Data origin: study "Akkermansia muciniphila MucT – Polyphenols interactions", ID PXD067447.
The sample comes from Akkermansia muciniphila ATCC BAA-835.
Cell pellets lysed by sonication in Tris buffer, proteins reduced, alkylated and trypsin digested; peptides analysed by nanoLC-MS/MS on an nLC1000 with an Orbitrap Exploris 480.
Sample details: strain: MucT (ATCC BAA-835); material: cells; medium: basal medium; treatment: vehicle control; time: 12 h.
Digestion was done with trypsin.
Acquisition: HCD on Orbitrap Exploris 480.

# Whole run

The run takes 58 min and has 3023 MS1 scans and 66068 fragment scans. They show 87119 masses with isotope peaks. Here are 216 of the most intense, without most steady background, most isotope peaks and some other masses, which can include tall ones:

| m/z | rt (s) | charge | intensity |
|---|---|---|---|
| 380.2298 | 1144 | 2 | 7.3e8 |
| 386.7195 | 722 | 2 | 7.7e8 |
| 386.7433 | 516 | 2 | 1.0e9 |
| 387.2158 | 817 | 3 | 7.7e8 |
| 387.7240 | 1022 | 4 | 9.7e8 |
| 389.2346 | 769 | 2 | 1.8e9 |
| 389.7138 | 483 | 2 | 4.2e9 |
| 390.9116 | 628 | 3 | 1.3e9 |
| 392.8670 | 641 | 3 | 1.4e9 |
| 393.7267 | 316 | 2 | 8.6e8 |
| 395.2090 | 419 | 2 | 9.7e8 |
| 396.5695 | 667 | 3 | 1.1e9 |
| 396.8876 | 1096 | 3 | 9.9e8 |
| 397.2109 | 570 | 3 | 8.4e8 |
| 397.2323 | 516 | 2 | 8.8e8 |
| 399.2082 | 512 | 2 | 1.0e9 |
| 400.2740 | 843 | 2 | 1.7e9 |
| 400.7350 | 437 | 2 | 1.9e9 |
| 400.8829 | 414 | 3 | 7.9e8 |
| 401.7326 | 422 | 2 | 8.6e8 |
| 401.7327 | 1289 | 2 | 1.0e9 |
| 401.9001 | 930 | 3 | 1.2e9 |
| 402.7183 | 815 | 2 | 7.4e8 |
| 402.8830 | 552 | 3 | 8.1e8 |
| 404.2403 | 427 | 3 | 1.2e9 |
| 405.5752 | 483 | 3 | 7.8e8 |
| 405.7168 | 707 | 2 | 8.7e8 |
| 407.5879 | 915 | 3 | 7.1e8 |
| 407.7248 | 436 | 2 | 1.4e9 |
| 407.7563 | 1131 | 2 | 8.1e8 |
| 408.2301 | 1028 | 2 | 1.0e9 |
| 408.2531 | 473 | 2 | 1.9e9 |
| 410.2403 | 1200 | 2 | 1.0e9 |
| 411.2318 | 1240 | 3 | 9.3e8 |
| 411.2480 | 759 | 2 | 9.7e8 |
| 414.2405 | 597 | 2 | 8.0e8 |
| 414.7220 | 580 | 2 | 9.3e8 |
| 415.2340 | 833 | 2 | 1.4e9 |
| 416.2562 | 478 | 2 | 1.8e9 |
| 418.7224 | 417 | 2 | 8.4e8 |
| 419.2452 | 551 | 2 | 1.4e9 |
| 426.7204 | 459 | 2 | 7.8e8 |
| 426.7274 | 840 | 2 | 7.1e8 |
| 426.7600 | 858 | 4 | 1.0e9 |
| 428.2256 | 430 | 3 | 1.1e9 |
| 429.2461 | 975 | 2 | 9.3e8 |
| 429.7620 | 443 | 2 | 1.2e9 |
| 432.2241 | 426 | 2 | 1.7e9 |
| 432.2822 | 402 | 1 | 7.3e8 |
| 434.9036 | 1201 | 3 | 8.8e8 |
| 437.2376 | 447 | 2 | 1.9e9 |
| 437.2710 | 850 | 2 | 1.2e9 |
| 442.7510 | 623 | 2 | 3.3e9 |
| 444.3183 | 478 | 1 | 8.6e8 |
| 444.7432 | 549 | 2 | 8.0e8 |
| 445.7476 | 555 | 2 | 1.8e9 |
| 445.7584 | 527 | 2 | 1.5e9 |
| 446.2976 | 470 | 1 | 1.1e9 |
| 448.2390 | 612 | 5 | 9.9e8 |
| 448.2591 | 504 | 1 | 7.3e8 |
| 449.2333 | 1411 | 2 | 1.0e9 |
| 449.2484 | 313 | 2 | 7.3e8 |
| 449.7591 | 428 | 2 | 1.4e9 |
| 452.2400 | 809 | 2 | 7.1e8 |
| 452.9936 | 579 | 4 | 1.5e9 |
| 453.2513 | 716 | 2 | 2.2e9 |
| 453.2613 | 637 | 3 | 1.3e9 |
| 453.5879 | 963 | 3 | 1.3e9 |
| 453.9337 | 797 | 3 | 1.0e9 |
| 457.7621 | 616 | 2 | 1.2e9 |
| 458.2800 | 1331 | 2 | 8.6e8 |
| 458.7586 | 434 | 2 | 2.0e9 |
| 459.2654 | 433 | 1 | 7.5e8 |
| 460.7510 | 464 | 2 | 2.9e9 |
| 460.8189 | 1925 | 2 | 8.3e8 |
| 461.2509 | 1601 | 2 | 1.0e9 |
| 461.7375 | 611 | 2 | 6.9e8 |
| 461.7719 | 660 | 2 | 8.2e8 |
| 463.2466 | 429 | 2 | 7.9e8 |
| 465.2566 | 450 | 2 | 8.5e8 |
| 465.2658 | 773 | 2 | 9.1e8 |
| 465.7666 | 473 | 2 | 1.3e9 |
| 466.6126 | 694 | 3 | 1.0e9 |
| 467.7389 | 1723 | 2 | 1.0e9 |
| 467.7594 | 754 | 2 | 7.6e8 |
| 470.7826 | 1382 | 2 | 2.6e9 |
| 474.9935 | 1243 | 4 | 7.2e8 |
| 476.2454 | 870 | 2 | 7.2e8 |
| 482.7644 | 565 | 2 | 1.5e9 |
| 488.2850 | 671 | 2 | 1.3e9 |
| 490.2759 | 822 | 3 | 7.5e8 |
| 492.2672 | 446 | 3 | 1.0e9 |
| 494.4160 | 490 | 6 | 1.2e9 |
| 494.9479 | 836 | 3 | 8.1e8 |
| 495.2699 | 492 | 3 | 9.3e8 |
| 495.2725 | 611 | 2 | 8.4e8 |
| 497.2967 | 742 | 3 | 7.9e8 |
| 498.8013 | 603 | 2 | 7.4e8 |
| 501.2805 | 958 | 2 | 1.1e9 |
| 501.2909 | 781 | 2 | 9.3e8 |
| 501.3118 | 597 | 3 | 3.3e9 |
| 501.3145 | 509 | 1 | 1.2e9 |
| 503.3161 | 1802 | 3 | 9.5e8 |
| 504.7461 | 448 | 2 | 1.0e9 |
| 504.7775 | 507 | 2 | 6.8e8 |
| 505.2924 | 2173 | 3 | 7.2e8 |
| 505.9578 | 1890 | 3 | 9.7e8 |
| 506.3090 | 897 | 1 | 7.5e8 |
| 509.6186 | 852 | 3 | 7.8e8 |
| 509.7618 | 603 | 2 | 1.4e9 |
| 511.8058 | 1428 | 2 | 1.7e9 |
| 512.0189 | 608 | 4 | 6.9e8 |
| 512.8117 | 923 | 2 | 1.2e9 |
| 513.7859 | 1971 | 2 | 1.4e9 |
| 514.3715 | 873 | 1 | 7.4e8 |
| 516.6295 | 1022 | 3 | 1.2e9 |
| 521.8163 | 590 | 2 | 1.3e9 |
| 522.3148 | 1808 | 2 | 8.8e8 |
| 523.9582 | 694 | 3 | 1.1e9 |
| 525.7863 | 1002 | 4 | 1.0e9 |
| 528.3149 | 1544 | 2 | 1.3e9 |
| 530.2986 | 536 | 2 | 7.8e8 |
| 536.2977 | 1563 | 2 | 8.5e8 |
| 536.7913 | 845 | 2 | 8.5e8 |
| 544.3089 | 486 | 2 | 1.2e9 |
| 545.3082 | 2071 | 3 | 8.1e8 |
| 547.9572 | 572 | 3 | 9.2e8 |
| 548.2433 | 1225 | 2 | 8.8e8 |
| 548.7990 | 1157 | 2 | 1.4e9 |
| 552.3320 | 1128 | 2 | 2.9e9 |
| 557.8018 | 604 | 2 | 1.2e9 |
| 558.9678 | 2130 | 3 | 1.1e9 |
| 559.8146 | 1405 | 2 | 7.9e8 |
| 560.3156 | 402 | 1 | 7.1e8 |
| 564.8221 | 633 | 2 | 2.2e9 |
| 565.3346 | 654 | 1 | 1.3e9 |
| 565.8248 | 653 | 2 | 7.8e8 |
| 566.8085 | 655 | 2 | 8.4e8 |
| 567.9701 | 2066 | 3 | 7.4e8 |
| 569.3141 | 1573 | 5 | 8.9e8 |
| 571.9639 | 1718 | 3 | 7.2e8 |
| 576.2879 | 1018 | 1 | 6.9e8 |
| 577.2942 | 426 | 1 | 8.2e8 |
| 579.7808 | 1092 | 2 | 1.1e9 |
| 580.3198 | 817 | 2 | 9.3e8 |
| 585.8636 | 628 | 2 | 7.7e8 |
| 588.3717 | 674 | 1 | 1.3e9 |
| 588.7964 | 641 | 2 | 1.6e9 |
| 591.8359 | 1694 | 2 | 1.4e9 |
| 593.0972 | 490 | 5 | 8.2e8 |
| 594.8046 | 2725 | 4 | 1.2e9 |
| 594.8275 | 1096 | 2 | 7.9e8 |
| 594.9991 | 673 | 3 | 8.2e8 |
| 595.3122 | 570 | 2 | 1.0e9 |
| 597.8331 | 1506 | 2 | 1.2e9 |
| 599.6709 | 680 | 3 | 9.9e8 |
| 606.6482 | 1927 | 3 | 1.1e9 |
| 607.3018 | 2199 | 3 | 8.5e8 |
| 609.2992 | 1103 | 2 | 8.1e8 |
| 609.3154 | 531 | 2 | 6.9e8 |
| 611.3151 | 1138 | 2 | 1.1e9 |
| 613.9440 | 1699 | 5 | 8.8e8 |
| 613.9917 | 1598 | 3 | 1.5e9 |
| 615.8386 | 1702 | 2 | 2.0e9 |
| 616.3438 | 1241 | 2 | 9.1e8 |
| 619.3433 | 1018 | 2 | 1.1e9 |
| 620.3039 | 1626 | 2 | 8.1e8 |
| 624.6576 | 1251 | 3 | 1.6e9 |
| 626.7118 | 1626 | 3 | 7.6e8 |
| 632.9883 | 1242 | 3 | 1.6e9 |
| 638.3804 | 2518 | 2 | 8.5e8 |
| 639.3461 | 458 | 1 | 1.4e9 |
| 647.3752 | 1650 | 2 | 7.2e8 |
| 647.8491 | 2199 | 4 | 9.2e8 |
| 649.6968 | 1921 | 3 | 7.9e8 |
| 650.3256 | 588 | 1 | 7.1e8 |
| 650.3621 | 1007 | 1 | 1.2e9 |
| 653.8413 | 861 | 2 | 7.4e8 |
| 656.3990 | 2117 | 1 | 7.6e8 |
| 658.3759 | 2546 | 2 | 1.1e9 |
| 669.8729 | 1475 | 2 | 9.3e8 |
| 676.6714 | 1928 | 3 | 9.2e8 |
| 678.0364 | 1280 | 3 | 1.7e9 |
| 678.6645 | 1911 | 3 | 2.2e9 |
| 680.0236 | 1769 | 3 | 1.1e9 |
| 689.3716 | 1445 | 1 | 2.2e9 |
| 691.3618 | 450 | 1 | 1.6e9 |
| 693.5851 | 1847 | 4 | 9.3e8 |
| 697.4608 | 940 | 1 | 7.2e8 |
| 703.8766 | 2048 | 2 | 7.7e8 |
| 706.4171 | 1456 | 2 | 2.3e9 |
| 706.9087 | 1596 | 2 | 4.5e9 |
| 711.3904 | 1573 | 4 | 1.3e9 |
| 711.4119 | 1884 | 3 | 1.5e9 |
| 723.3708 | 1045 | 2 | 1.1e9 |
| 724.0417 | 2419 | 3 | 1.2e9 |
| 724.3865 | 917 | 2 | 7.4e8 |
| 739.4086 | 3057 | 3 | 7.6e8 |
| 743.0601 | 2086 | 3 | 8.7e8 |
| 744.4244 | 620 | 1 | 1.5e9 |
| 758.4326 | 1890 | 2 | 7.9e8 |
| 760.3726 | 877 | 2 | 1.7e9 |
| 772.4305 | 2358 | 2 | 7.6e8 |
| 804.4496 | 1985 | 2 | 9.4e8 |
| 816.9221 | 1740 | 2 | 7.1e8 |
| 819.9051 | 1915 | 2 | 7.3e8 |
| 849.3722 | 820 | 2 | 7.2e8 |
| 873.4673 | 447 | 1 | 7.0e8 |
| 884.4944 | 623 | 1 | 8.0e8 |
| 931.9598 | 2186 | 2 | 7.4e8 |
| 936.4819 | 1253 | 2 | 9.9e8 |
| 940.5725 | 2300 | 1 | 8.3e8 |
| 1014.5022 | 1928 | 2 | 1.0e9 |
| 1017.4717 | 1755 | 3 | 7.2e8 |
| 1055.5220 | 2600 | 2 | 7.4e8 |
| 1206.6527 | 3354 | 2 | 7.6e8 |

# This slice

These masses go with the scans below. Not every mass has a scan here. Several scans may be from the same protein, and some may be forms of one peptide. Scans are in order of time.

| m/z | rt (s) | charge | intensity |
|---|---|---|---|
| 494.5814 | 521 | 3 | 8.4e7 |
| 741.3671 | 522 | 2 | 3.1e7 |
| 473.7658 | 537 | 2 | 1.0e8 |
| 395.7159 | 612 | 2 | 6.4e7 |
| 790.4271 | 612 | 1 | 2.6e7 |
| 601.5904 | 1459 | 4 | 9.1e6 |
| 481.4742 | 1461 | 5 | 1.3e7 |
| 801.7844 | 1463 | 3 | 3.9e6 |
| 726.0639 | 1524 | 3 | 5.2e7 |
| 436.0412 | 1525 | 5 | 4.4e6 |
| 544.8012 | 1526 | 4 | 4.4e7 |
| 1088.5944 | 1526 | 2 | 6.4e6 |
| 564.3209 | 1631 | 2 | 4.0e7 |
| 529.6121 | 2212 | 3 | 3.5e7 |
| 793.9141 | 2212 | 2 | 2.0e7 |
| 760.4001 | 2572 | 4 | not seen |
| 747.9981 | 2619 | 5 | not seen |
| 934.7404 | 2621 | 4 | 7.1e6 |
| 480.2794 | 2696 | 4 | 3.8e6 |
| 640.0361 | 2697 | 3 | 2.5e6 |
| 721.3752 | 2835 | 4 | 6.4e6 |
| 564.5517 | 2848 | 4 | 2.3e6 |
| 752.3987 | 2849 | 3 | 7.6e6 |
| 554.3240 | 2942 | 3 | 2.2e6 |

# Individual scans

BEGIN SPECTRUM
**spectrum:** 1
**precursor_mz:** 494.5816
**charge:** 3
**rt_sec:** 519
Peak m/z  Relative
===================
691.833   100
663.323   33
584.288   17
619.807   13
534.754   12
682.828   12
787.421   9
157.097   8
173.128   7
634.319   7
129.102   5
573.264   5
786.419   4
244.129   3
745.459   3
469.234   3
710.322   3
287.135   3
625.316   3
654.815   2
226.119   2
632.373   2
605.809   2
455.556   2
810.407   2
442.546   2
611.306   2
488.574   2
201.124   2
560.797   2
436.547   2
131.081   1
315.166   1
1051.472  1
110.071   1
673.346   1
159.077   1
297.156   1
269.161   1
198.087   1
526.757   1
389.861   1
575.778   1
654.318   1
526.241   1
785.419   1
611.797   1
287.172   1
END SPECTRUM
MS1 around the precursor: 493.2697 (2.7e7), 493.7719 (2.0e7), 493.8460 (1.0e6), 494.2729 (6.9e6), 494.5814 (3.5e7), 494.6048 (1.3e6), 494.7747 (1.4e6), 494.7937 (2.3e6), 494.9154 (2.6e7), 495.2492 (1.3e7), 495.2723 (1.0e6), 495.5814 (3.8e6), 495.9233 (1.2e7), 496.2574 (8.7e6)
Interpreted peaks: 110.071 imm H, 129.102 a2, 131.081 internal SA-CO, 157.097 b2, 159.077 internal SA, 226.119 b3-H2O, 244.129 b3, 287.135 y5(2+), 287.172 a4, 297.156 b4-H2O, 315.166 b4, 469.234 y8(2+), 488.574 precursor-H2O(3+), 526.241 y9-NH3(2+), 534.754 y9(2+), 573.264 y5, 575.778 y10-NH3(2+), 584.288 y10(2+), 619.807 y11(2+), 654.318 y12-H2O(2+), 654.815 y12-NH3(2+), 663.323 y12(2+), 682.828 y13-H2O(2+), 691.833 y13(2+), 710.322 y6, 1051.472 y9-NH3
Likeliest peptide: VGSAVMARHPGRED - very high, 99%
From: 1,4-alpha-glucan branching enzyme (Amuc_1751, B2UML3)

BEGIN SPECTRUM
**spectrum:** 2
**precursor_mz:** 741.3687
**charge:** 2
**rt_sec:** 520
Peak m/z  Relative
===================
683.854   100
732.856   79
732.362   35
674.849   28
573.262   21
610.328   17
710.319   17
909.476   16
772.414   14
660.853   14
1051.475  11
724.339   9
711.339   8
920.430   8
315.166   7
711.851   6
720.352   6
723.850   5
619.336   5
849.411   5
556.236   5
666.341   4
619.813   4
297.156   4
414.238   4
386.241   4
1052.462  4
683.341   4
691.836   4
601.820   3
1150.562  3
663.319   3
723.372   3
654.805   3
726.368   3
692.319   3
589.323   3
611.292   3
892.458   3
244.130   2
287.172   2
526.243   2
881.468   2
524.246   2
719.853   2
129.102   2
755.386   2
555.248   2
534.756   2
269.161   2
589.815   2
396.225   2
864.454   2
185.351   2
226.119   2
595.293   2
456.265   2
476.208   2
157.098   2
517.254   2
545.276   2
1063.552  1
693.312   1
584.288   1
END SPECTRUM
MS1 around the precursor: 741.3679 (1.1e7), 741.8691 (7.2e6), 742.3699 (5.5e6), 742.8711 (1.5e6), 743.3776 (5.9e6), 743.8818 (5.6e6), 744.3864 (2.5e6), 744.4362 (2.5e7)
Same neutral mass as scan 1, at another charge and at about the same time. Recurring here: that scan's b4, y5, y6, y9(2+), y10(2+), y11(2+), y12(2+) and y13(2+).
Interpreted peaks: 129.102 a2, 157.098 b2, 226.119 b3-H2O, 244.130 b3, 287.172 a4, 297.156 b4-H2O, 315.166 b4, 386.241 a5, 396.225 b5-H2O, 414.238 b5, 476.208 y4, 526.243 y9-NH3(2+), 534.756 y9(2+), 545.276 b6, 555.248 y5-H2O, 556.236 y5-NH3, 573.262 y5, 584.288 y10(2+), 601.820 b12-NH3(2+), 610.328 b12(2+), 611.292 y11-NH3(2+), 619.813 y11(2+), 654.805 y12-NH3(2+), 663.319 y12(2+), 666.341 b13-NH3(2+), 674.849 b13(2+), 691.836 y13(2+), 692.319 y6-H2O, 710.319 y6, 732.362 precursor-H2O(2+), 732.856 precursor-NH3(2+), 755.386 b8-NH3, 772.414 b8, 849.411 y7-NH3, 892.458 b9-NH3, 909.476 b9, 920.430 y8-NH3, 1051.475 y9-NH3, 1063.552 b11, 1150.562 y10-NH3
Likeliest peptide: VGSAVMARHPGRED - very high, 99%
From: 1,4-alpha-glucan branching enzyme (Amuc_1751, B2UML3)

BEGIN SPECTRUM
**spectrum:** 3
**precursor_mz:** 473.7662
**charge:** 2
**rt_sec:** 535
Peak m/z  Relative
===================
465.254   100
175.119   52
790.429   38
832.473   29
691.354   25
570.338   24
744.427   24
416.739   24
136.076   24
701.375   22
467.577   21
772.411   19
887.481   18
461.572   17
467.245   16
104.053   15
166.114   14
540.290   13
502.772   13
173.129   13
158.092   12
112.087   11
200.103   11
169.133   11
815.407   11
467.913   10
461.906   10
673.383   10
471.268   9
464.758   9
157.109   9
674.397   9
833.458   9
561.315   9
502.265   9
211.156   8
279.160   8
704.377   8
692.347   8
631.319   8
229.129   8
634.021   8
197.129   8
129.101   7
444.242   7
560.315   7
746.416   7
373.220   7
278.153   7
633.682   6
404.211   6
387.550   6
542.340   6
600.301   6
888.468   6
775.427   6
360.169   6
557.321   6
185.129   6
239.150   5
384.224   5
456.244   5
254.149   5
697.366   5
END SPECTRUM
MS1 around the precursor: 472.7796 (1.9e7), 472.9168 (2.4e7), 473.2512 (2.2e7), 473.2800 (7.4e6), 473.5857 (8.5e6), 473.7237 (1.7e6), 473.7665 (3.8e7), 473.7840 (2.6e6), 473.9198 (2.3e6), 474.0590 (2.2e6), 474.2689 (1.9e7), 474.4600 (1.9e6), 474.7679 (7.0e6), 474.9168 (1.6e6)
Interpreted peaks: 104.053 imm M, 112.087 imm R-NH3, 157.109 y1-H2O, 158.092 y1-NH3, 175.119 y1, 229.129 y2-NH3, 239.150 b2-NH3, 360.169 y3-NH3, 464.758 precursor-H2O(2+), 465.254 precursor-NH3(2+), 471.268 b5, 542.340 a6, 570.338 b6, 673.383 a7, 691.354 y7, 701.375 b7, 772.411 b8, 790.429 y8
Likeliest peptide: RVGSAVMAR - very high, 99%
From: 1,4-alpha-glucan branching enzyme (Amuc_1751, B2UML3)

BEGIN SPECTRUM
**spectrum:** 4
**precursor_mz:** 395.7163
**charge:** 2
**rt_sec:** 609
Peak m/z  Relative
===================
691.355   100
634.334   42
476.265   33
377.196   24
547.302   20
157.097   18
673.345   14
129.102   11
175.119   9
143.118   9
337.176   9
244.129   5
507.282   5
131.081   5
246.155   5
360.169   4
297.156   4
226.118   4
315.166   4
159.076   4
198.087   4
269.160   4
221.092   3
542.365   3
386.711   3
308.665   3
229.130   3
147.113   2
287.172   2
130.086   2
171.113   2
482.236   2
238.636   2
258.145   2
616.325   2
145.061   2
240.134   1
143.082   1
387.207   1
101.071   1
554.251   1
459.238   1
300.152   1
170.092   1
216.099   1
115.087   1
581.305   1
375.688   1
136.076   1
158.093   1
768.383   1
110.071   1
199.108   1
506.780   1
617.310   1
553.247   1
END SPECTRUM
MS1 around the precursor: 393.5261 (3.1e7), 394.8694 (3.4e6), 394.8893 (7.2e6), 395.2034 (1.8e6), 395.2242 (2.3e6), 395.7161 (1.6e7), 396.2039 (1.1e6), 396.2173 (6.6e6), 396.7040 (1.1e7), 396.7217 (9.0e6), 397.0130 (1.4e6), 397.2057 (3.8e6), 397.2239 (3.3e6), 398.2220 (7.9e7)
Compared with scan 3, the neutral mass is about 156.10 Da lighter. Recurring here: scan 3's y1 and y7. Moved by the same mass: that scan's b5 to 315.166 (b4 here), y8 to 634.334 (y6 here).
Interpreted peaks: 129.102 a2, 131.081 internal SA-CO, 143.118 internal AV-CO, 145.061 internal GS, 157.097 b2, 158.093 y1-NH3, 159.076 internal SA, 171.113 internal AV, 175.119 y1, 198.087 internal GSA-H2O, 216.099 internal GSA, 226.118 b3-H2O, 229.130 y2-NH3, 238.636 y4(2+), 240.134 internal SAV-H2O, 244.129 b3, 246.155 y2, 258.145 internal SAV, 287.172 a4, 297.156 b4-H2O, 308.665 y6-H2O(2+), 315.166 b4, 337.176 y7-H2O(2+), 360.169 y3-NH3, 377.196 y3, 386.711 precursor-H2O(2+), 459.238 y4-NH3, 476.265 y4, 547.302 y5, 616.325 y6-H2O, 617.310 y6-NH3, 634.334 y6, 673.345 y7-H2O, 691.355 y7
Likeliest peptide: VGSAVMAR - very high, 99%
From: 1,4-alpha-glucan branching enzyme (Amuc_1751, B2UML3)

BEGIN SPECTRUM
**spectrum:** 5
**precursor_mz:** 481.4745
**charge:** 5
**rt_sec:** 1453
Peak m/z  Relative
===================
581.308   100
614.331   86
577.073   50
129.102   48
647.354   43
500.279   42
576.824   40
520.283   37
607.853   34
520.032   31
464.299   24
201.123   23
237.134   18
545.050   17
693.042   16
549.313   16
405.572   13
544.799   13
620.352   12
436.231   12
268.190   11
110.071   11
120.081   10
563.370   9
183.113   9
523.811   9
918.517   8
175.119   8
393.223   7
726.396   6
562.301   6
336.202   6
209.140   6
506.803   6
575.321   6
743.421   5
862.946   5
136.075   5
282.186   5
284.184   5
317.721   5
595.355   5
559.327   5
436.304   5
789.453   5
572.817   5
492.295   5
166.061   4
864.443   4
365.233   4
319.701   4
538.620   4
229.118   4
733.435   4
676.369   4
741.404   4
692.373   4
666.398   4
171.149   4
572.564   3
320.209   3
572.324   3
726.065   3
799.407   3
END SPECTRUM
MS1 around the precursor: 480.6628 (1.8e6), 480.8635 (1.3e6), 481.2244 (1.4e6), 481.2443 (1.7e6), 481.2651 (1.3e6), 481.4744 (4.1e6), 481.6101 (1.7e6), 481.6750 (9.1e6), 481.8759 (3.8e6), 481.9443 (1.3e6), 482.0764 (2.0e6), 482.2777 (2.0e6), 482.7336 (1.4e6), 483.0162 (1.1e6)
Interpreted peaks: 110.071 imm H, 175.119 y1, 209.140 internal VH-CO, 237.134 internal VH, 282.186 b5(2+), 336.202 internal VHV, 365.233 internal KVH, 393.223 internal HVVG, 436.304 a4, 464.299 b4, 500.279 y13(3+), 506.803 y8(2+), 538.620 y14(3+), 562.301 y15(3+), 563.370 b5, 581.308 y16(3+), 614.331 y17(3+), 647.354 y18(3+), 693.042 y19(3+), 726.065 y20(3+), 726.396 y6-NH3, 741.404 y13-NH3(2+), 743.421 y6, 862.946 y16-NH3(2+)
Likeliest peptide: VKVHVVGADGTGRDRIPAWITR - very high, 99%
From: 1,4-alpha-glucan branching enzyme (Amuc_1751, B2UML3)

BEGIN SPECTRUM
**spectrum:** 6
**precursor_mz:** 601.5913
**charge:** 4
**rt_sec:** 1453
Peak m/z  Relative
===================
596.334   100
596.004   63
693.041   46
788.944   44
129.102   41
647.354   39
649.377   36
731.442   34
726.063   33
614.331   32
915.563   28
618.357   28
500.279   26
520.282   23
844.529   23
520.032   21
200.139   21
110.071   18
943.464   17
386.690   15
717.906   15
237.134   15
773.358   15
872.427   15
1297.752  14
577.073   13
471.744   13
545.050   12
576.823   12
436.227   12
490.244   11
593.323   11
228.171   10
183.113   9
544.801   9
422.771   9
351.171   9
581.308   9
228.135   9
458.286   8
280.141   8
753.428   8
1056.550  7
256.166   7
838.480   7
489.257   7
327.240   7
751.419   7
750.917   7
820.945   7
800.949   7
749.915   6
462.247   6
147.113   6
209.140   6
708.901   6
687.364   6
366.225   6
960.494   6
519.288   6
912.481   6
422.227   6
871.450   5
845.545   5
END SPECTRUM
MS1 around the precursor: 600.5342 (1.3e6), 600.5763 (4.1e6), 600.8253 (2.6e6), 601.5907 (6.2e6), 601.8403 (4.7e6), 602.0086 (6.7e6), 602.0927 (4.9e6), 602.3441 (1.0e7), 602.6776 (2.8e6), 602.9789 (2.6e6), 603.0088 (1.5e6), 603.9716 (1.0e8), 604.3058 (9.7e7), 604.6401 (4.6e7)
The same neutral mass as scan 5, at another charge and at about the same time. The peaks in common include scan 5's y13(3+), y16(3+), y17(3+), y18(3+), y19(3+) and y20(3+).
Interpreted peaks: 110.071 imm H, 228.171 b2, 256.166 internal VVG, 327.240 b3, 500.279 y13(3+), 520.032 y19(4+), 520.282 y19(4+) 13C, 544.801 y20(4+), 545.050 y20(4+) 13C, 576.823 y21(4+), 577.073 y21(4+) 13C, 581.308 y16(3+), 614.331 y17(3+), 647.354 y18(3+), 687.364 b14-H2O(2+), 693.041 y19(3+), 726.063 y20(3+), 749.915 y13(2+), 912.481 y17-NH3(2+)
Likeliest peptide: VKVHVVGADGTGRDRIPAWITR - high, 90%
From: 1,4-alpha-glucan branching enzyme (Amuc_1751, B2UML3)
Probable co-eluting peptide: QVAAHPDAVALIVRSEK (3+, m/z 602.01): 147.113 y1, 228.135 b2, 519.288 y4, 618.357 y5, 731.442 y6, 844.529 y7, 915.563 y8, 960.494 b10, 1297.752 y12

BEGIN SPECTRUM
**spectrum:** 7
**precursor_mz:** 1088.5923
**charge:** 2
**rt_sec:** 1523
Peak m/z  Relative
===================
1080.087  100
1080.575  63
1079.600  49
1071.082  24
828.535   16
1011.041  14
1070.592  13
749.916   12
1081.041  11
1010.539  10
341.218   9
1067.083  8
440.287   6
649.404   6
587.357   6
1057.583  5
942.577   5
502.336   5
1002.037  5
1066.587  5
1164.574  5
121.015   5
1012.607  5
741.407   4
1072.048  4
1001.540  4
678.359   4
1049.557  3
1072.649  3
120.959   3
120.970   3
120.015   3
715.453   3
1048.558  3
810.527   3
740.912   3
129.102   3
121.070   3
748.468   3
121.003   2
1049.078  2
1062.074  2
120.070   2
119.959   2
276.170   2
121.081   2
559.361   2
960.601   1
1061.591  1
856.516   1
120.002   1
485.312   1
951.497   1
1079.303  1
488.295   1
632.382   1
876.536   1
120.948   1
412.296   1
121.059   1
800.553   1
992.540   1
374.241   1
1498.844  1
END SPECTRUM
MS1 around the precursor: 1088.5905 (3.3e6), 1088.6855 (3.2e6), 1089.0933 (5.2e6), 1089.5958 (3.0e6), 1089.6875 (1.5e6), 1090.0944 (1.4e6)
Interpreted peaks: 276.170 y2, 678.359 b7, 740.912 y13-H2O(2+), 741.407 y13-NH3(2+), 749.916 y13(2+), 856.516 y7, 992.540 b19-H2O(2+), 1001.540 b19(2+), 1002.037 b19(2+) 13C, 1012.607 y8, 1049.557 b11, 1079.600 precursor-H2O(2+), 1080.087 precursor-NH3(2+), 1164.574 b12, 1498.844 y13
Likeliest peptide: VHVVGADGTGRDRIPAWITR - high, 90%
From: 1,4-alpha-glucan branching enzyme (Amuc_1751, B2UML3)

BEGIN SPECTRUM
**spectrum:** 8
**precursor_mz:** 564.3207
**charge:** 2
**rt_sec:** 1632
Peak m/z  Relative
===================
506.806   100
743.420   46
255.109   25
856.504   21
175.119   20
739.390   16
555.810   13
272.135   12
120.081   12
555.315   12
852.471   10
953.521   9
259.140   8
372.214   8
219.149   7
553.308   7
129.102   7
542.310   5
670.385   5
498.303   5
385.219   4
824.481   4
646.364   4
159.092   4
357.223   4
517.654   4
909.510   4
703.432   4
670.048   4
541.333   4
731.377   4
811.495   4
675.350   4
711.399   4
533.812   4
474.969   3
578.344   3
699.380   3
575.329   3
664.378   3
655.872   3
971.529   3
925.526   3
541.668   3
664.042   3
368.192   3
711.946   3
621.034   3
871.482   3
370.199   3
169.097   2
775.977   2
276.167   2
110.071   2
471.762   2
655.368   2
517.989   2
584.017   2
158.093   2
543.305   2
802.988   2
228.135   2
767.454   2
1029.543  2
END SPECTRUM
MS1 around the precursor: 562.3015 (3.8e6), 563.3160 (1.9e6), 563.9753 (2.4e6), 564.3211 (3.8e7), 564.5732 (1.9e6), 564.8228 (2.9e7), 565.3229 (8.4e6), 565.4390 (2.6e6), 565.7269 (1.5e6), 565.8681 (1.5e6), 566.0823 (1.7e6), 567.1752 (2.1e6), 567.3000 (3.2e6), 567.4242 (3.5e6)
Relative to scan 5, this peptide measures about 1275.71 Da lighter. Recurring here: scan 5's y1, y6 and y8(2+).
Interpreted peaks: 158.093 y1-NH3, 159.092 imm W, 169.097 internal PA, 175.119 y1, 255.109 b2-NH3, 259.140 y2-NH3, 272.135 b2, 276.167 y2, 357.223 a3, 368.192 b3-NH3, 370.199 b6(2+), 372.214 y6(2+), 385.219 b3, 506.806 y8(2+), 553.308 b5, 555.315 precursor-H2O(2+), 555.810 precursor-NH3(2+), 575.329 y4, 646.364 y5, 711.399 a6, 739.390 b6, 743.420 y6, 824.481 a7, 852.471 b7, 856.504 y7, 925.526 a8, 953.521 b8
Likeliest peptide: DRIPAWITR - very high, 99%
From: 1,4-alpha-glucan branching enzyme (Amuc_1751, B2UML3)

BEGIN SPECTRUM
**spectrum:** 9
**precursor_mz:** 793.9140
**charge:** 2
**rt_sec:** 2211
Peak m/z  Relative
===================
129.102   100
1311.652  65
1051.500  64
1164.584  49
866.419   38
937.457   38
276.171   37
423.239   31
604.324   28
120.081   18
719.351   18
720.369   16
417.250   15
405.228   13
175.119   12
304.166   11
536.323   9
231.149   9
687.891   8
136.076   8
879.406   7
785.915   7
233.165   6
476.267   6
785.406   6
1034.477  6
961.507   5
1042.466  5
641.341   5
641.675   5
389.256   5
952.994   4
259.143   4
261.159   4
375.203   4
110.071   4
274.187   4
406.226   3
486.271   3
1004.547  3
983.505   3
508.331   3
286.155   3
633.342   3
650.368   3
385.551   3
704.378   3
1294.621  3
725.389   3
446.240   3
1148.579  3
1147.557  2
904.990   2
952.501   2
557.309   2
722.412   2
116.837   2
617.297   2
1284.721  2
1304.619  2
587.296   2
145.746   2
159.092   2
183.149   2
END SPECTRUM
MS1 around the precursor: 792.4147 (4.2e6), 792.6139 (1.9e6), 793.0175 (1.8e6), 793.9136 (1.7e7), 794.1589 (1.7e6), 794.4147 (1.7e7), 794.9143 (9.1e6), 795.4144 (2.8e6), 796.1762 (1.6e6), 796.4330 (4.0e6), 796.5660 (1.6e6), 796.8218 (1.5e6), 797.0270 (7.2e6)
Interpreted peaks: 120.081 imm F, 175.119 y1, 233.165 internal FL-CO, 259.143 b2-NH3, 261.159 internal FL, 274.187 y2, 276.171 b2, 375.203 internal FLN, 389.256 internal KFL, 405.228 y3, 423.239 b3, 446.240 internal FLNA, 476.267 y4, 508.331 a4, 536.323 b4, 587.296 y5-NH3, 604.324 y5, 633.342 b5-NH3, 650.368 b5, 704.378 b6-NH3, 719.351 y6, 785.406 precursor-NH3(2+), 785.915 precursor-NH3(2+) 13C, 866.419 y7, 937.457 y8, 983.505 b8, 1034.477 y9-NH3, 1051.500 y9, 1147.557 y10-NH3, 1164.584 y10, 1294.621 y11-NH3, 1311.652 y11
Likeliest peptide: FKFLNAFDQAMVR - very high, 99%
From: 1,4-alpha-glucan branching enzyme (Amuc_1751, B2UML3)

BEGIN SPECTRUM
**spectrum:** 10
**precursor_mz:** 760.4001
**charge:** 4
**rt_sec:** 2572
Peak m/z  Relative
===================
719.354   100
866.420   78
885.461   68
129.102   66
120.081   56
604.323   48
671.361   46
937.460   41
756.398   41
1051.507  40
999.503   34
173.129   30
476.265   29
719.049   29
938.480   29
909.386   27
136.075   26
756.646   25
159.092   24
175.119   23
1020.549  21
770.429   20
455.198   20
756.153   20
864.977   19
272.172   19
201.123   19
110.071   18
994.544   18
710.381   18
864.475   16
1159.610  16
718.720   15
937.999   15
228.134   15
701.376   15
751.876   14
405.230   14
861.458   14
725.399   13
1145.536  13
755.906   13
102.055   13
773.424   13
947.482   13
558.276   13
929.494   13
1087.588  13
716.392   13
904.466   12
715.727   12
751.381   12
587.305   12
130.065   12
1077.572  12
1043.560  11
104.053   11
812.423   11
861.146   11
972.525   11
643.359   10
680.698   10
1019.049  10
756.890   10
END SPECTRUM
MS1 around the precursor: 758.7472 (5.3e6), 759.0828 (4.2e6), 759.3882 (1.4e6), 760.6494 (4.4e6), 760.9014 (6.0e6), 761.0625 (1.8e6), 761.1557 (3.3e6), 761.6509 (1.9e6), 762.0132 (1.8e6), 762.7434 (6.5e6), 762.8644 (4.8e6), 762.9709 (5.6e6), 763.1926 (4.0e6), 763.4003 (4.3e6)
Compared with scan 9, the neutral mass is about 1451.76 Da heavier. The peaks in common include that scan's y1, y3, y4, y5, y6, y7, y8 and y9.
Interpreted peaks: 104.053 imm M, 120.081 imm F, 159.092 imm W, 173.129 internal SL-CO, 175.119 y1, 201.123 internal SL, 228.134 internal LN, 405.230 y3, 476.265 y4, 558.276 b4, 587.305 y5-NH3, 604.323 y5, 671.361 b5, 680.698 y17(3+), 701.376 b17(3+), 718.720 y18(3+), 719.049 y18(3+) 13C, 719.354 y6, 755.906 precursor-H2O(4+), 756.153 precursor-NH3(4+), 756.398 precursor-NH3(4+) 13C, 756.646 precursor-NH3(4+) 13C2, 756.890 precursor-NH3(4+) 13C3, 770.429 b6, 812.423 b20(3+), 864.475 b14(2+), 864.977 b14(2+) 13C, 866.420 y7, 885.461 b7, 929.494 b15-NH3(2+), 937.460 y8, 937.999 b15(2+), 994.544 b16(2+), 999.503 b8, 1020.549 y17(2+), 1051.507 y9, 1077.572 y18(2+)
Likeliest peptide: RQWSLVDNPSLRFKFLNAFDQAMVR - very high, 99%
From: 1,4-alpha-glucan branching enzyme (Amuc_1751, B2UML3)

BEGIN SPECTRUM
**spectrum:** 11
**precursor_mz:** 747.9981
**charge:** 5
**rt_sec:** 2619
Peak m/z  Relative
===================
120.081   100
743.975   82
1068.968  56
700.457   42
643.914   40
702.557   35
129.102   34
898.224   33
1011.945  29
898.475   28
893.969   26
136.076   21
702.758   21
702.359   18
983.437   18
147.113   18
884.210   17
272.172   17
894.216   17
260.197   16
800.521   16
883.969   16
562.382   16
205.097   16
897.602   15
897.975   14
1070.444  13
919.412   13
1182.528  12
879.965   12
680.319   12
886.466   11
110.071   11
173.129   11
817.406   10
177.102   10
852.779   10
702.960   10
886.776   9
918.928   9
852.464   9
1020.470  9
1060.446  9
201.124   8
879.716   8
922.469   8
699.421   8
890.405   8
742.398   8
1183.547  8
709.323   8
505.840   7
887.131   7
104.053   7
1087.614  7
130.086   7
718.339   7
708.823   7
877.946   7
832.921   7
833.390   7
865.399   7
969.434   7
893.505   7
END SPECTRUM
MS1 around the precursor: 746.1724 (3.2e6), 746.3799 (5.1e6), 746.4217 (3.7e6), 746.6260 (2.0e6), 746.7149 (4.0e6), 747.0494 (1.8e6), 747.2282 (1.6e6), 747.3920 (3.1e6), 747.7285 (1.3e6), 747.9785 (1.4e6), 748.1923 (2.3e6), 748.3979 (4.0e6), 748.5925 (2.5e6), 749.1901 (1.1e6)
Interpreted peaks: 104.053 imm M, 110.071 imm H, 120.081 imm F, 129.102 y1-H2O, 130.086 y1-NH3, 136.076 imm Y, 147.113 y1, 173.129 internal LS-CO, 177.102 a2, 201.124 internal LS, 205.097 b2, 260.197 y2, 505.840 y9(2+), 562.382 y10(2+), 643.914 y11(2+), 700.457 y12(2+), 708.823 b13(2+), 709.323 b13(2+) 13C, 743.975 y13(2+), 865.399 b8, 890.405 b16(2+), 897.602 y8, 983.437 b18(2+), 1011.945 b19(2+), 1060.446 b20-NH3(2+), 1068.968 b20(2+), 1182.528 b11
Likeliest peptide: FGGFGRQDVSMPHFTDGEGNLSLYLLPRTALVLK - high, 90%
From: 1,4-alpha-glucan branching enzyme (Amuc_1751, B2UML3)

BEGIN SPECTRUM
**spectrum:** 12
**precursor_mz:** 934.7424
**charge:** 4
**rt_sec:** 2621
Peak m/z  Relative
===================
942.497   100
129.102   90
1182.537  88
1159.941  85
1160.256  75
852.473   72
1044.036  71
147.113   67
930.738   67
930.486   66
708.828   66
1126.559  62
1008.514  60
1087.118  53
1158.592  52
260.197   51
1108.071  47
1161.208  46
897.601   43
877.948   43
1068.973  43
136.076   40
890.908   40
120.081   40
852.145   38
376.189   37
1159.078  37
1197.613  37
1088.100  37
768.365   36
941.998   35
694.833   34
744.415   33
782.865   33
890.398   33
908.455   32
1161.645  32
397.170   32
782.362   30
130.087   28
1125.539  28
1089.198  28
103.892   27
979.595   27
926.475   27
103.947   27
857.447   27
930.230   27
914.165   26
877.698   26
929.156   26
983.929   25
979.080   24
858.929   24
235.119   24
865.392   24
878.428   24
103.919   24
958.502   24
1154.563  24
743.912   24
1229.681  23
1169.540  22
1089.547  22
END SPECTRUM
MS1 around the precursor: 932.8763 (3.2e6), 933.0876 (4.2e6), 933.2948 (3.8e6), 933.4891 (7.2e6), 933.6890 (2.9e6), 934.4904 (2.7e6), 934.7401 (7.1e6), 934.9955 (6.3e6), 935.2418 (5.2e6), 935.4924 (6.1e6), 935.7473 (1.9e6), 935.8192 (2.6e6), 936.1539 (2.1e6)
Same neutral mass as scan 11, at another charge and at about the same time. Shared peaks include that scan's b8, b11, b13(2+), b16(2+), b20(2+), y1 and y2.
Interpreted peaks: 120.081 imm F, 129.102 y1-H2O, 130.087 y1-NH3, 136.076 imm Y, 147.113 y1, 260.197 y2, 708.828 b13(2+), 782.362 b14(2+), 782.865 b14(2+) 13C, 852.145 y23(3+), 852.473 y23(3+) 13C, 865.392 b8, 890.398 b16(2+), 930.230 precursor-H2O(4+), 930.486 precursor-NH3(4+), 930.738 precursor-NH3(4+) 13C, 979.080 y18(2+), 1068.973 b20(2+), 1087.118 y20(2+), 1126.559 b31(3+), 1182.537 b11
Likeliest peptide: FGGFGRQDVSMPHFTDGEGNLSLYLLPRTALVLK - high, 90%
From: 1,4-alpha-glucan branching enzyme (Amuc_1751, B2UML3)

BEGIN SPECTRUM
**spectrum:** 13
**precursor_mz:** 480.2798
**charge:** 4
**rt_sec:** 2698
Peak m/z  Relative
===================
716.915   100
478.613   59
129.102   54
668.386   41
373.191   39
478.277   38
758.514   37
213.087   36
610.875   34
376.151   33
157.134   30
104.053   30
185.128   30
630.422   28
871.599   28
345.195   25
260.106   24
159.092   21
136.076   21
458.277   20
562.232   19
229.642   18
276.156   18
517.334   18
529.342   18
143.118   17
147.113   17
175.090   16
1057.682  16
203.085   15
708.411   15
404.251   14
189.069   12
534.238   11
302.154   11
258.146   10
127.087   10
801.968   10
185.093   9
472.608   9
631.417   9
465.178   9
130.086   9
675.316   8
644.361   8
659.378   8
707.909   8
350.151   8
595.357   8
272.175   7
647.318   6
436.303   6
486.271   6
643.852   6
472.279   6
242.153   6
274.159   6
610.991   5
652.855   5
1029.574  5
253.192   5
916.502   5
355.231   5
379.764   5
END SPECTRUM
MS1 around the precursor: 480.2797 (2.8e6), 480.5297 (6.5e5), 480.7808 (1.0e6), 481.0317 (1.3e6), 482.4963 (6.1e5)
Interpreted peaks: 104.053 imm M, 129.102 y1-H2O, 130.086 y1-NH3, 136.076 imm Y, 147.113 y1, 157.134 a2, 159.092 imm W, 175.090 internal AM-CO, 185.093 internal PD-CO, 185.128 b2, 189.069 internal MG, 203.085 internal AM, 213.087 internal PD, 258.146 y2-H2O, 260.106 internal AMG, 276.156 y2, 302.154 internal MGI, 345.195 a4, 350.151 internal YW, 373.191 b4, 376.151 internal PDY, 379.764 y6(2+), 404.251 y3, 436.303 y7(2+), 458.277 a5, 465.178 internal DYW, 478.277 y11(3+), 478.613 y11(3+) 13C, 486.271 b5, 517.334 y4, 529.342 y8(2+), 562.232 internal PDYW, 610.875 y9(2+), 630.422 y5, 659.378 y10-H2O(2+), 668.386 y10(2+), 675.316 internal PDYWI, 707.909 y11-H2O(2+), 716.915 y11(2+), 758.514 y6, 801.968 y13(2+), 871.599 y7, 1057.682 y8
Likeliest peptide: LAMGIPDYWIKLLKEK - very high, 99%
From: 1,4-alpha-glucan branching enzyme (Amuc_1751, B2UML3)

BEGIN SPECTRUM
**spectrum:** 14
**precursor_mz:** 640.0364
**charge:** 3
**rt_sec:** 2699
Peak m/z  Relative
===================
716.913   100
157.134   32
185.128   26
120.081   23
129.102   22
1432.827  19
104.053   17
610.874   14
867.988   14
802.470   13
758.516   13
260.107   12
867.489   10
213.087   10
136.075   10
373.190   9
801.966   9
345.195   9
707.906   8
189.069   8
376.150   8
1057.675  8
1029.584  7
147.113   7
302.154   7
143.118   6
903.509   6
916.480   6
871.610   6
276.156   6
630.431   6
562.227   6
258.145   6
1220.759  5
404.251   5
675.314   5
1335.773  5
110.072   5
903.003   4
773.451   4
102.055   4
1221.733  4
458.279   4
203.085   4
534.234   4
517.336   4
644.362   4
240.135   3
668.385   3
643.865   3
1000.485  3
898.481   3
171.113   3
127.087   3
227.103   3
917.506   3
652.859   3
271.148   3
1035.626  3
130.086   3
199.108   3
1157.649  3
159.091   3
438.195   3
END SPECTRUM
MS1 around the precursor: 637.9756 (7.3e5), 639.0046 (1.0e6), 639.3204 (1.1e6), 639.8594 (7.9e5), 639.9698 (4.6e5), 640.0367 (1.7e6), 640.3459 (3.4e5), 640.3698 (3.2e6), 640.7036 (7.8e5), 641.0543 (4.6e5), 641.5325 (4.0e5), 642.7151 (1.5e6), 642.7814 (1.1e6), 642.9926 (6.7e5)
The same neutral mass as scan 13, in a different charge state and at about the same time. Recurring here: scan 13's y4, y6, y7, y8, y9(2+), y10(2+), y11(2+) and y13(2+).
Interpreted peaks: 102.055 imm E, 104.053 imm M, 129.102 y1-H2O, 130.086 y1-NH3, 136.075 imm Y, 143.118 internal GI-CO, 147.113 y1, 157.134 a2, 159.091 imm W, 171.113 internal GI, 185.128 b2, 189.069 internal MG, 203.085 internal AM, 213.087 internal PD, 258.145 y2-H2O, 260.107 internal AMG, 276.156 y2, 302.154 internal MGI, 345.195 a4, 373.190 b4, 376.150 internal PDY, 404.251 y3, 517.336 y4, 562.227 internal PDYW, 610.874 y9(2+), 668.385 y10(2+), 675.314 internal PDYWI, 707.906 y11-H2O(2+), 716.913 y11(2+), 758.516 y6, 773.451 y12(2+), 801.966 y13(2+), 802.470 y13(2+) 13C, 867.489 y14(2+), 867.988 y14(2+) 13C, 871.610 y7, 903.003 y15(2+), 903.509 y15(2+) 13C, 1057.675 y8, 1220.759 y9, 1335.773 y10, 1432.827 y11
Likeliest peptide: LAMGIPDYWIKLLKEK - very high, 99%
From: 1,4-alpha-glucan branching enzyme (Amuc_1751, B2UML3)

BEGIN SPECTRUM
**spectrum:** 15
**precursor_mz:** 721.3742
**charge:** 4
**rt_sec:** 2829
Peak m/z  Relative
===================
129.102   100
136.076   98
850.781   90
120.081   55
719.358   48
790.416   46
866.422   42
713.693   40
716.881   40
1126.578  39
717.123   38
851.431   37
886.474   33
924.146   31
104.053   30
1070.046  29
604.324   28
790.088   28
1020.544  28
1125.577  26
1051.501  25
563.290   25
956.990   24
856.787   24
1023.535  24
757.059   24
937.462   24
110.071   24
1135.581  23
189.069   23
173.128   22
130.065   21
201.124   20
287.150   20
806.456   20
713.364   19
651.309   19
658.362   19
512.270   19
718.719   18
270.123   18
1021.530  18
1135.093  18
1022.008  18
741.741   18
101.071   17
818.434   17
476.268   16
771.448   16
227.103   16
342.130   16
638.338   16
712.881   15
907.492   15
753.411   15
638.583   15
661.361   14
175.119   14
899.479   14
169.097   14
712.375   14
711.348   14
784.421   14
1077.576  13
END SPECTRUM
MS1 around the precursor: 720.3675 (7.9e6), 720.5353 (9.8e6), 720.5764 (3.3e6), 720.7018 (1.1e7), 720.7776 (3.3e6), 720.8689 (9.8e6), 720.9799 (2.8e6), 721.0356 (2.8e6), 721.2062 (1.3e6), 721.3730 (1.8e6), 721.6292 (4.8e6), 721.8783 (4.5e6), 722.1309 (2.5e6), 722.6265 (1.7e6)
Against scan 10, the neutral mass is about 156.10 Da lighter. Shared peaks include scan 10's y5, y6, y7, y8, y9, y17(2+), y18(2+) and y18(3+).
Interpreted peaks: 101.071 a1, 104.053 imm M, 120.081 imm F, 175.119 y1, 287.150 a2, 476.268 y4, 604.324 y5, 711.348 b6-H2O, 713.364 b12-H2O(2+), 716.881 precursor-H2O(4+), 717.123 precursor-NH3(4+), 718.719 y18(3+), 719.358 y6, 757.059 y19(3+), 790.088 y20(3+), 790.416 y20(3+) 13C, 851.431 b14-NH3(2+), 856.787 y22(3+), 866.422 y7, 907.492 b15-H2O(2+), 937.462 y8, 1020.544 y17(2+), 1051.501 y9, 1077.576 y18(2+), 1126.578 y19-NH3(2+), 1135.093 y19(2+)
Likeliest peptide: QWSLVDNPSLRFKFLNAFDQAMVR - very high, 99%
From: 1,4-alpha-glucan branching enzyme (Amuc_1751, B2UML3)

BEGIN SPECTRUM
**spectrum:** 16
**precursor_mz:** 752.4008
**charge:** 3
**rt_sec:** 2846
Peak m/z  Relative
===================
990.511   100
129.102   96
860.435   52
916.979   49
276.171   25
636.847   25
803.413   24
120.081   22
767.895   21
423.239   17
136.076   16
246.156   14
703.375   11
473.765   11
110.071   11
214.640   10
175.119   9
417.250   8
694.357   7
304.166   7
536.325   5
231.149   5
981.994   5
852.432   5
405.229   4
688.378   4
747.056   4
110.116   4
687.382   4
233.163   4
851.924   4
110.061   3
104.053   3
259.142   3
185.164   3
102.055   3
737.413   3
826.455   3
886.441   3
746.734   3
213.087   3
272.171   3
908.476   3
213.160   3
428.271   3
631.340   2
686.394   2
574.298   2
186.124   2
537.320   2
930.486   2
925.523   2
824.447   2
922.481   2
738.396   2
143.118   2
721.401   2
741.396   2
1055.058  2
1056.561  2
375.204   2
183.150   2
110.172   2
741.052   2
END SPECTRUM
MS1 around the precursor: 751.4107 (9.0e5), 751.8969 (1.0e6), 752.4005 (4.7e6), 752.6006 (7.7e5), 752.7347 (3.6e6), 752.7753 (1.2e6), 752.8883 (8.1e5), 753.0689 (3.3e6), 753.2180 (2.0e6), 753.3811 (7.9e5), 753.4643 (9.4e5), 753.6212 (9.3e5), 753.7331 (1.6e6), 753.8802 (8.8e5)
Against scan 9, the neutral mass is about 668.37 Da heavier. Recurring here: that scan's b2, b3, b4 and y1.
Interpreted peaks: 102.055 imm E, 104.053 imm M, 120.081 imm F, 175.119 y1, 246.156 y2, 259.142 b2-NH3, 276.171 b2, 375.204 internal FLN, 405.229 b3-H2O, 423.239 b3, 536.325 b4, 574.298 y5, 636.847 y11(2+), 687.382 y6, 694.357 y12(2+), 703.375 y18(3+), 721.401 b6, 767.895 y13(2+), 803.413 y14(2+), 826.455 y7-NH3, 851.924 y15-NH3(2+), 852.432 y15-NH3(2+) 13C, 860.435 y15(2+), 916.979 y16(2+), 925.523 y8-NH3, 981.994 y17-NH3(2+), 990.511 y17(2+), 1056.561 y9-NH3
Likeliest peptide: FKFLNAFDQAMVRLAQEAR - very high, 99%
From: 1,4-alpha-glucan branching enzyme (Amuc_1751, B2UML3)

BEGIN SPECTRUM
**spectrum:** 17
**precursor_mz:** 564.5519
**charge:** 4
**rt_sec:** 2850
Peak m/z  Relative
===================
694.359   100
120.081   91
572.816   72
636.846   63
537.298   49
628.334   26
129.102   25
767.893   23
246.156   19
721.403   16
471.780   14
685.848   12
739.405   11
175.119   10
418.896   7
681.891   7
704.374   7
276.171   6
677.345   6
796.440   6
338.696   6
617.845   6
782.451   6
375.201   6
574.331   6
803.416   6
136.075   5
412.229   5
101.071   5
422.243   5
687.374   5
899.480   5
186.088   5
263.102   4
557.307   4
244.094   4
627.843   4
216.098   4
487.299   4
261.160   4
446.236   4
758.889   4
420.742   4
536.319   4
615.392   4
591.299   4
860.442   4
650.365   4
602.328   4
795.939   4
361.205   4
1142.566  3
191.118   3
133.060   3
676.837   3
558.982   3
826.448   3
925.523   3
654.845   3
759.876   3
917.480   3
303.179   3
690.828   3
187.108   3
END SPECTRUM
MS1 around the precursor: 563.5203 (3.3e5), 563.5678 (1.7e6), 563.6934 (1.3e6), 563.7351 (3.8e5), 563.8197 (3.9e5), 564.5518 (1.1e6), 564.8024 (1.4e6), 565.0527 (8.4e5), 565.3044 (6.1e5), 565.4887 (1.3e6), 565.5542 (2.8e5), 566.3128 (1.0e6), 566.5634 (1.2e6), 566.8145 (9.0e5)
Same neutral mass as scan 16, in a different charge state and at about the same time. The peaks in common include scan 16's b6, y1, y2, y6, y11(2+), y12(2+), y13(2+) and y14(2+).
Interpreted peaks: 101.071 imm Q, 120.081 imm F, 175.119 y1, 186.088 internal NA, 216.098 internal DQ-CO, 244.094 internal DQ, 246.156 y2, 261.160 internal FL, 263.102 internal FD, 276.171 b2, 361.205 b6(2+), 375.201 y3, 422.243 y7(2+), 446.236 internal FLNA, 471.780 y8(2+), 536.319 b4, 537.298 y9(2+), 572.816 y10(2+), 627.843 y11-H2O(2+), 628.334 y11-NH3(2+), 636.846 y11(2+), 650.365 b5, 685.848 y12-NH3(2+), 687.374 y6, 694.359 y12(2+), 704.374 b6-NH3, 721.403 b6, 758.889 y13-H2O(2+), 767.893 y13(2+), 803.416 y14(2+), 826.448 y7-NH3, 925.523 y8-NH3
Likeliest peptide: FKFLNAFDQAMVRLAQEAR - very high, 98%
From: 1,4-alpha-glucan branching enzyme (Amuc_1751, B2UML3)

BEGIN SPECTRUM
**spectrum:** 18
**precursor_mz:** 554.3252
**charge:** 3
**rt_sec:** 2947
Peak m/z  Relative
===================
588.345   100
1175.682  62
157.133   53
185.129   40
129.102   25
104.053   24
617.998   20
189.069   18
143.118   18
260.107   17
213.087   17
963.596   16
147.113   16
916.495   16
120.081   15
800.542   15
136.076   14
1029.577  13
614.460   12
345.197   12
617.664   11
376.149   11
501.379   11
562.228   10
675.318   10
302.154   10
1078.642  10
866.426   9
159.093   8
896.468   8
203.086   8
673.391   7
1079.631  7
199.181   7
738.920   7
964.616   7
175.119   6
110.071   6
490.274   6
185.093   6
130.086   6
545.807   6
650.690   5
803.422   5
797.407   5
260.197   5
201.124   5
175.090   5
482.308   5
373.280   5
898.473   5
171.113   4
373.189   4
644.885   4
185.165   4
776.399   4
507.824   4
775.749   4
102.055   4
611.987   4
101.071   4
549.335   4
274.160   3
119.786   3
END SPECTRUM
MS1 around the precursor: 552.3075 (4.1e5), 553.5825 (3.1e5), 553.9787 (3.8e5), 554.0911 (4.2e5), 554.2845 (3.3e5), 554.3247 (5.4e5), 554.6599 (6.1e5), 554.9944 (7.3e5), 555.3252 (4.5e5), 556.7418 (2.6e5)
Relative to scan 14, this peptide measures about 257.13 Da lighter. Shared peaks include scan 14's b2, b4 and y1. Shifted by that mass, divided by the ion's charge: that scan's y4 to 260.197 (y2 here), y6 to 501.379 (y4 here), y8 to 800.542 (y6 here), y9(2+) to 482.308 (y7(2+) here), y10 to 1078.642 (y8 here).
Interpreted peaks: 104.053 imm M, 129.102 y1-H2O, 130.086 y1-NH3, 136.076 imm Y, 143.118 internal GI-CO, 147.113 y1, 157.133 a2, 159.093 imm W, 171.113 internal GI, 175.090 internal AM-CO, 185.093 internal PD-CO, 185.129 b2, 189.069 internal MG, 203.086 internal AM, 213.087 internal PD, 260.107 internal AMG, 260.197 y2, 302.154 internal MGI, 345.197 a4, 373.189 b4, 373.280 y3, 376.149 internal PDY, 482.308 y7(2+), 501.379 y4, 562.228 internal PDYW, 588.345 y9(2+), 614.460 y5, 644.885 y10(2+), 673.391 y11(2+), 675.318 internal PDYWI, 738.920 y12(2+), 800.542 y6, 963.596 y7, 1078.642 y8, 1175.682 y9
Likeliest peptide: LAMGIPDYWIKLLK - very high, 99%
From: 1,4-alpha-glucan branching enzyme (Amuc_1751, B2UML3)

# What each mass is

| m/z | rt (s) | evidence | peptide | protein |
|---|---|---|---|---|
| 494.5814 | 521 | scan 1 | VGSAVMARHPGRED | 1,4-alpha-glucan branching enzyme (B2UML3) |
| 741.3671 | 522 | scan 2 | VGSAVMARHPGRED | 1,4-alpha-glucan branching enzyme (B2UML3) |
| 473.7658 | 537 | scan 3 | RVGSAVMAR | 1,4-alpha-glucan branching enzyme (B2UML3) |
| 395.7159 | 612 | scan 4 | VGSAVMAR | 1,4-alpha-glucan branching enzyme (B2UML3) |
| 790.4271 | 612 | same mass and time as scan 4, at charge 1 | VGSAVMAR | 1,4-alpha-glucan branching enzyme (B2UML3) |
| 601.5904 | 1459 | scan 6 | VKVHVVGADGTGRDRIPAWITR | 1,4-alpha-glucan branching enzyme (B2UML3) |
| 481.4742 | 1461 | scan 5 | VKVHVVGADGTGRDRIPAWITR | 1,4-alpha-glucan branching enzyme (B2UML3) |
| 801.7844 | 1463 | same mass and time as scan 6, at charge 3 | VKVHVVGADGTGRDRIPAWITR | 1,4-alpha-glucan branching enzyme (B2UML3) |
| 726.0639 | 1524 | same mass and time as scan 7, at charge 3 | VHVVGADGTGRDRIPAWITR | 1,4-alpha-glucan branching enzyme (B2UML3) |
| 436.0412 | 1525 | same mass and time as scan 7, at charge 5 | VHVVGADGTGRDRIPAWITR | 1,4-alpha-glucan branching enzyme (B2UML3) |
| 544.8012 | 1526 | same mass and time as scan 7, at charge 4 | VHVVGADGTGRDRIPAWITR | 1,4-alpha-glucan branching enzyme (B2UML3) |
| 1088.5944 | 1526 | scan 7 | VHVVGADGTGRDRIPAWITR | 1,4-alpha-glucan branching enzyme (B2UML3) |
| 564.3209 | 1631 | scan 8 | DRIPAWITR | 1,4-alpha-glucan branching enzyme (B2UML3) |
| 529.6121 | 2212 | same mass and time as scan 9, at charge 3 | FKFLNAFDQAMVR | 1,4-alpha-glucan branching enzyme (B2UML3) |
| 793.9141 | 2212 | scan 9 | FKFLNAFDQAMVR | 1,4-alpha-glucan branching enzyme (B2UML3) |
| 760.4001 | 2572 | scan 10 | RQWSLVDNPSLRFKFLNAFDQAMVR | 1,4-alpha-glucan branching enzyme (B2UML3) |
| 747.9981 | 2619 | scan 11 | FGGFGRQDVSMPHFTDGEGNLSLYLLPRTALVLK | 1,4-alpha-glucan branching enzyme (B2UML3) |
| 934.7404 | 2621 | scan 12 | FGGFGRQDVSMPHFTDGEGNLSLYLLPRTALVLK | 1,4-alpha-glucan branching enzyme (B2UML3) |
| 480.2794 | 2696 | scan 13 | LAMGIPDYWIKLLKEK | 1,4-alpha-glucan branching enzyme (B2UML3) |
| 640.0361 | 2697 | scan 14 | LAMGIPDYWIKLLKEK | 1,4-alpha-glucan branching enzyme (B2UML3) |
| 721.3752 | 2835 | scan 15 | QWSLVDNPSLRFKFLNAFDQAMVR | 1,4-alpha-glucan branching enzyme (B2UML3) |
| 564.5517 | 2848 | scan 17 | FKFLNAFDQAMVRLAQEAR | 1,4-alpha-glucan branching enzyme (B2UML3) |
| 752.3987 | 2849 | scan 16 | FKFLNAFDQAMVRLAQEAR | 1,4-alpha-glucan branching enzyme (B2UML3) |
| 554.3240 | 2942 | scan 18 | LAMGIPDYWIKLLK | 1,4-alpha-glucan branching enzyme (B2UML3) |

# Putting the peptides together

- Scans 1, 2, 3, 4, 5, 6, 7, 8, 9, 10, 11, 12, 13, 14, 15, 16, 17 and 18: 13 peptides of 1,4-alpha-glucan branching enzyme (Amuc_1751, B2UML3). These scans cover residues 116-137, 409-424, 538-568 and 630-678 of its 678 residues.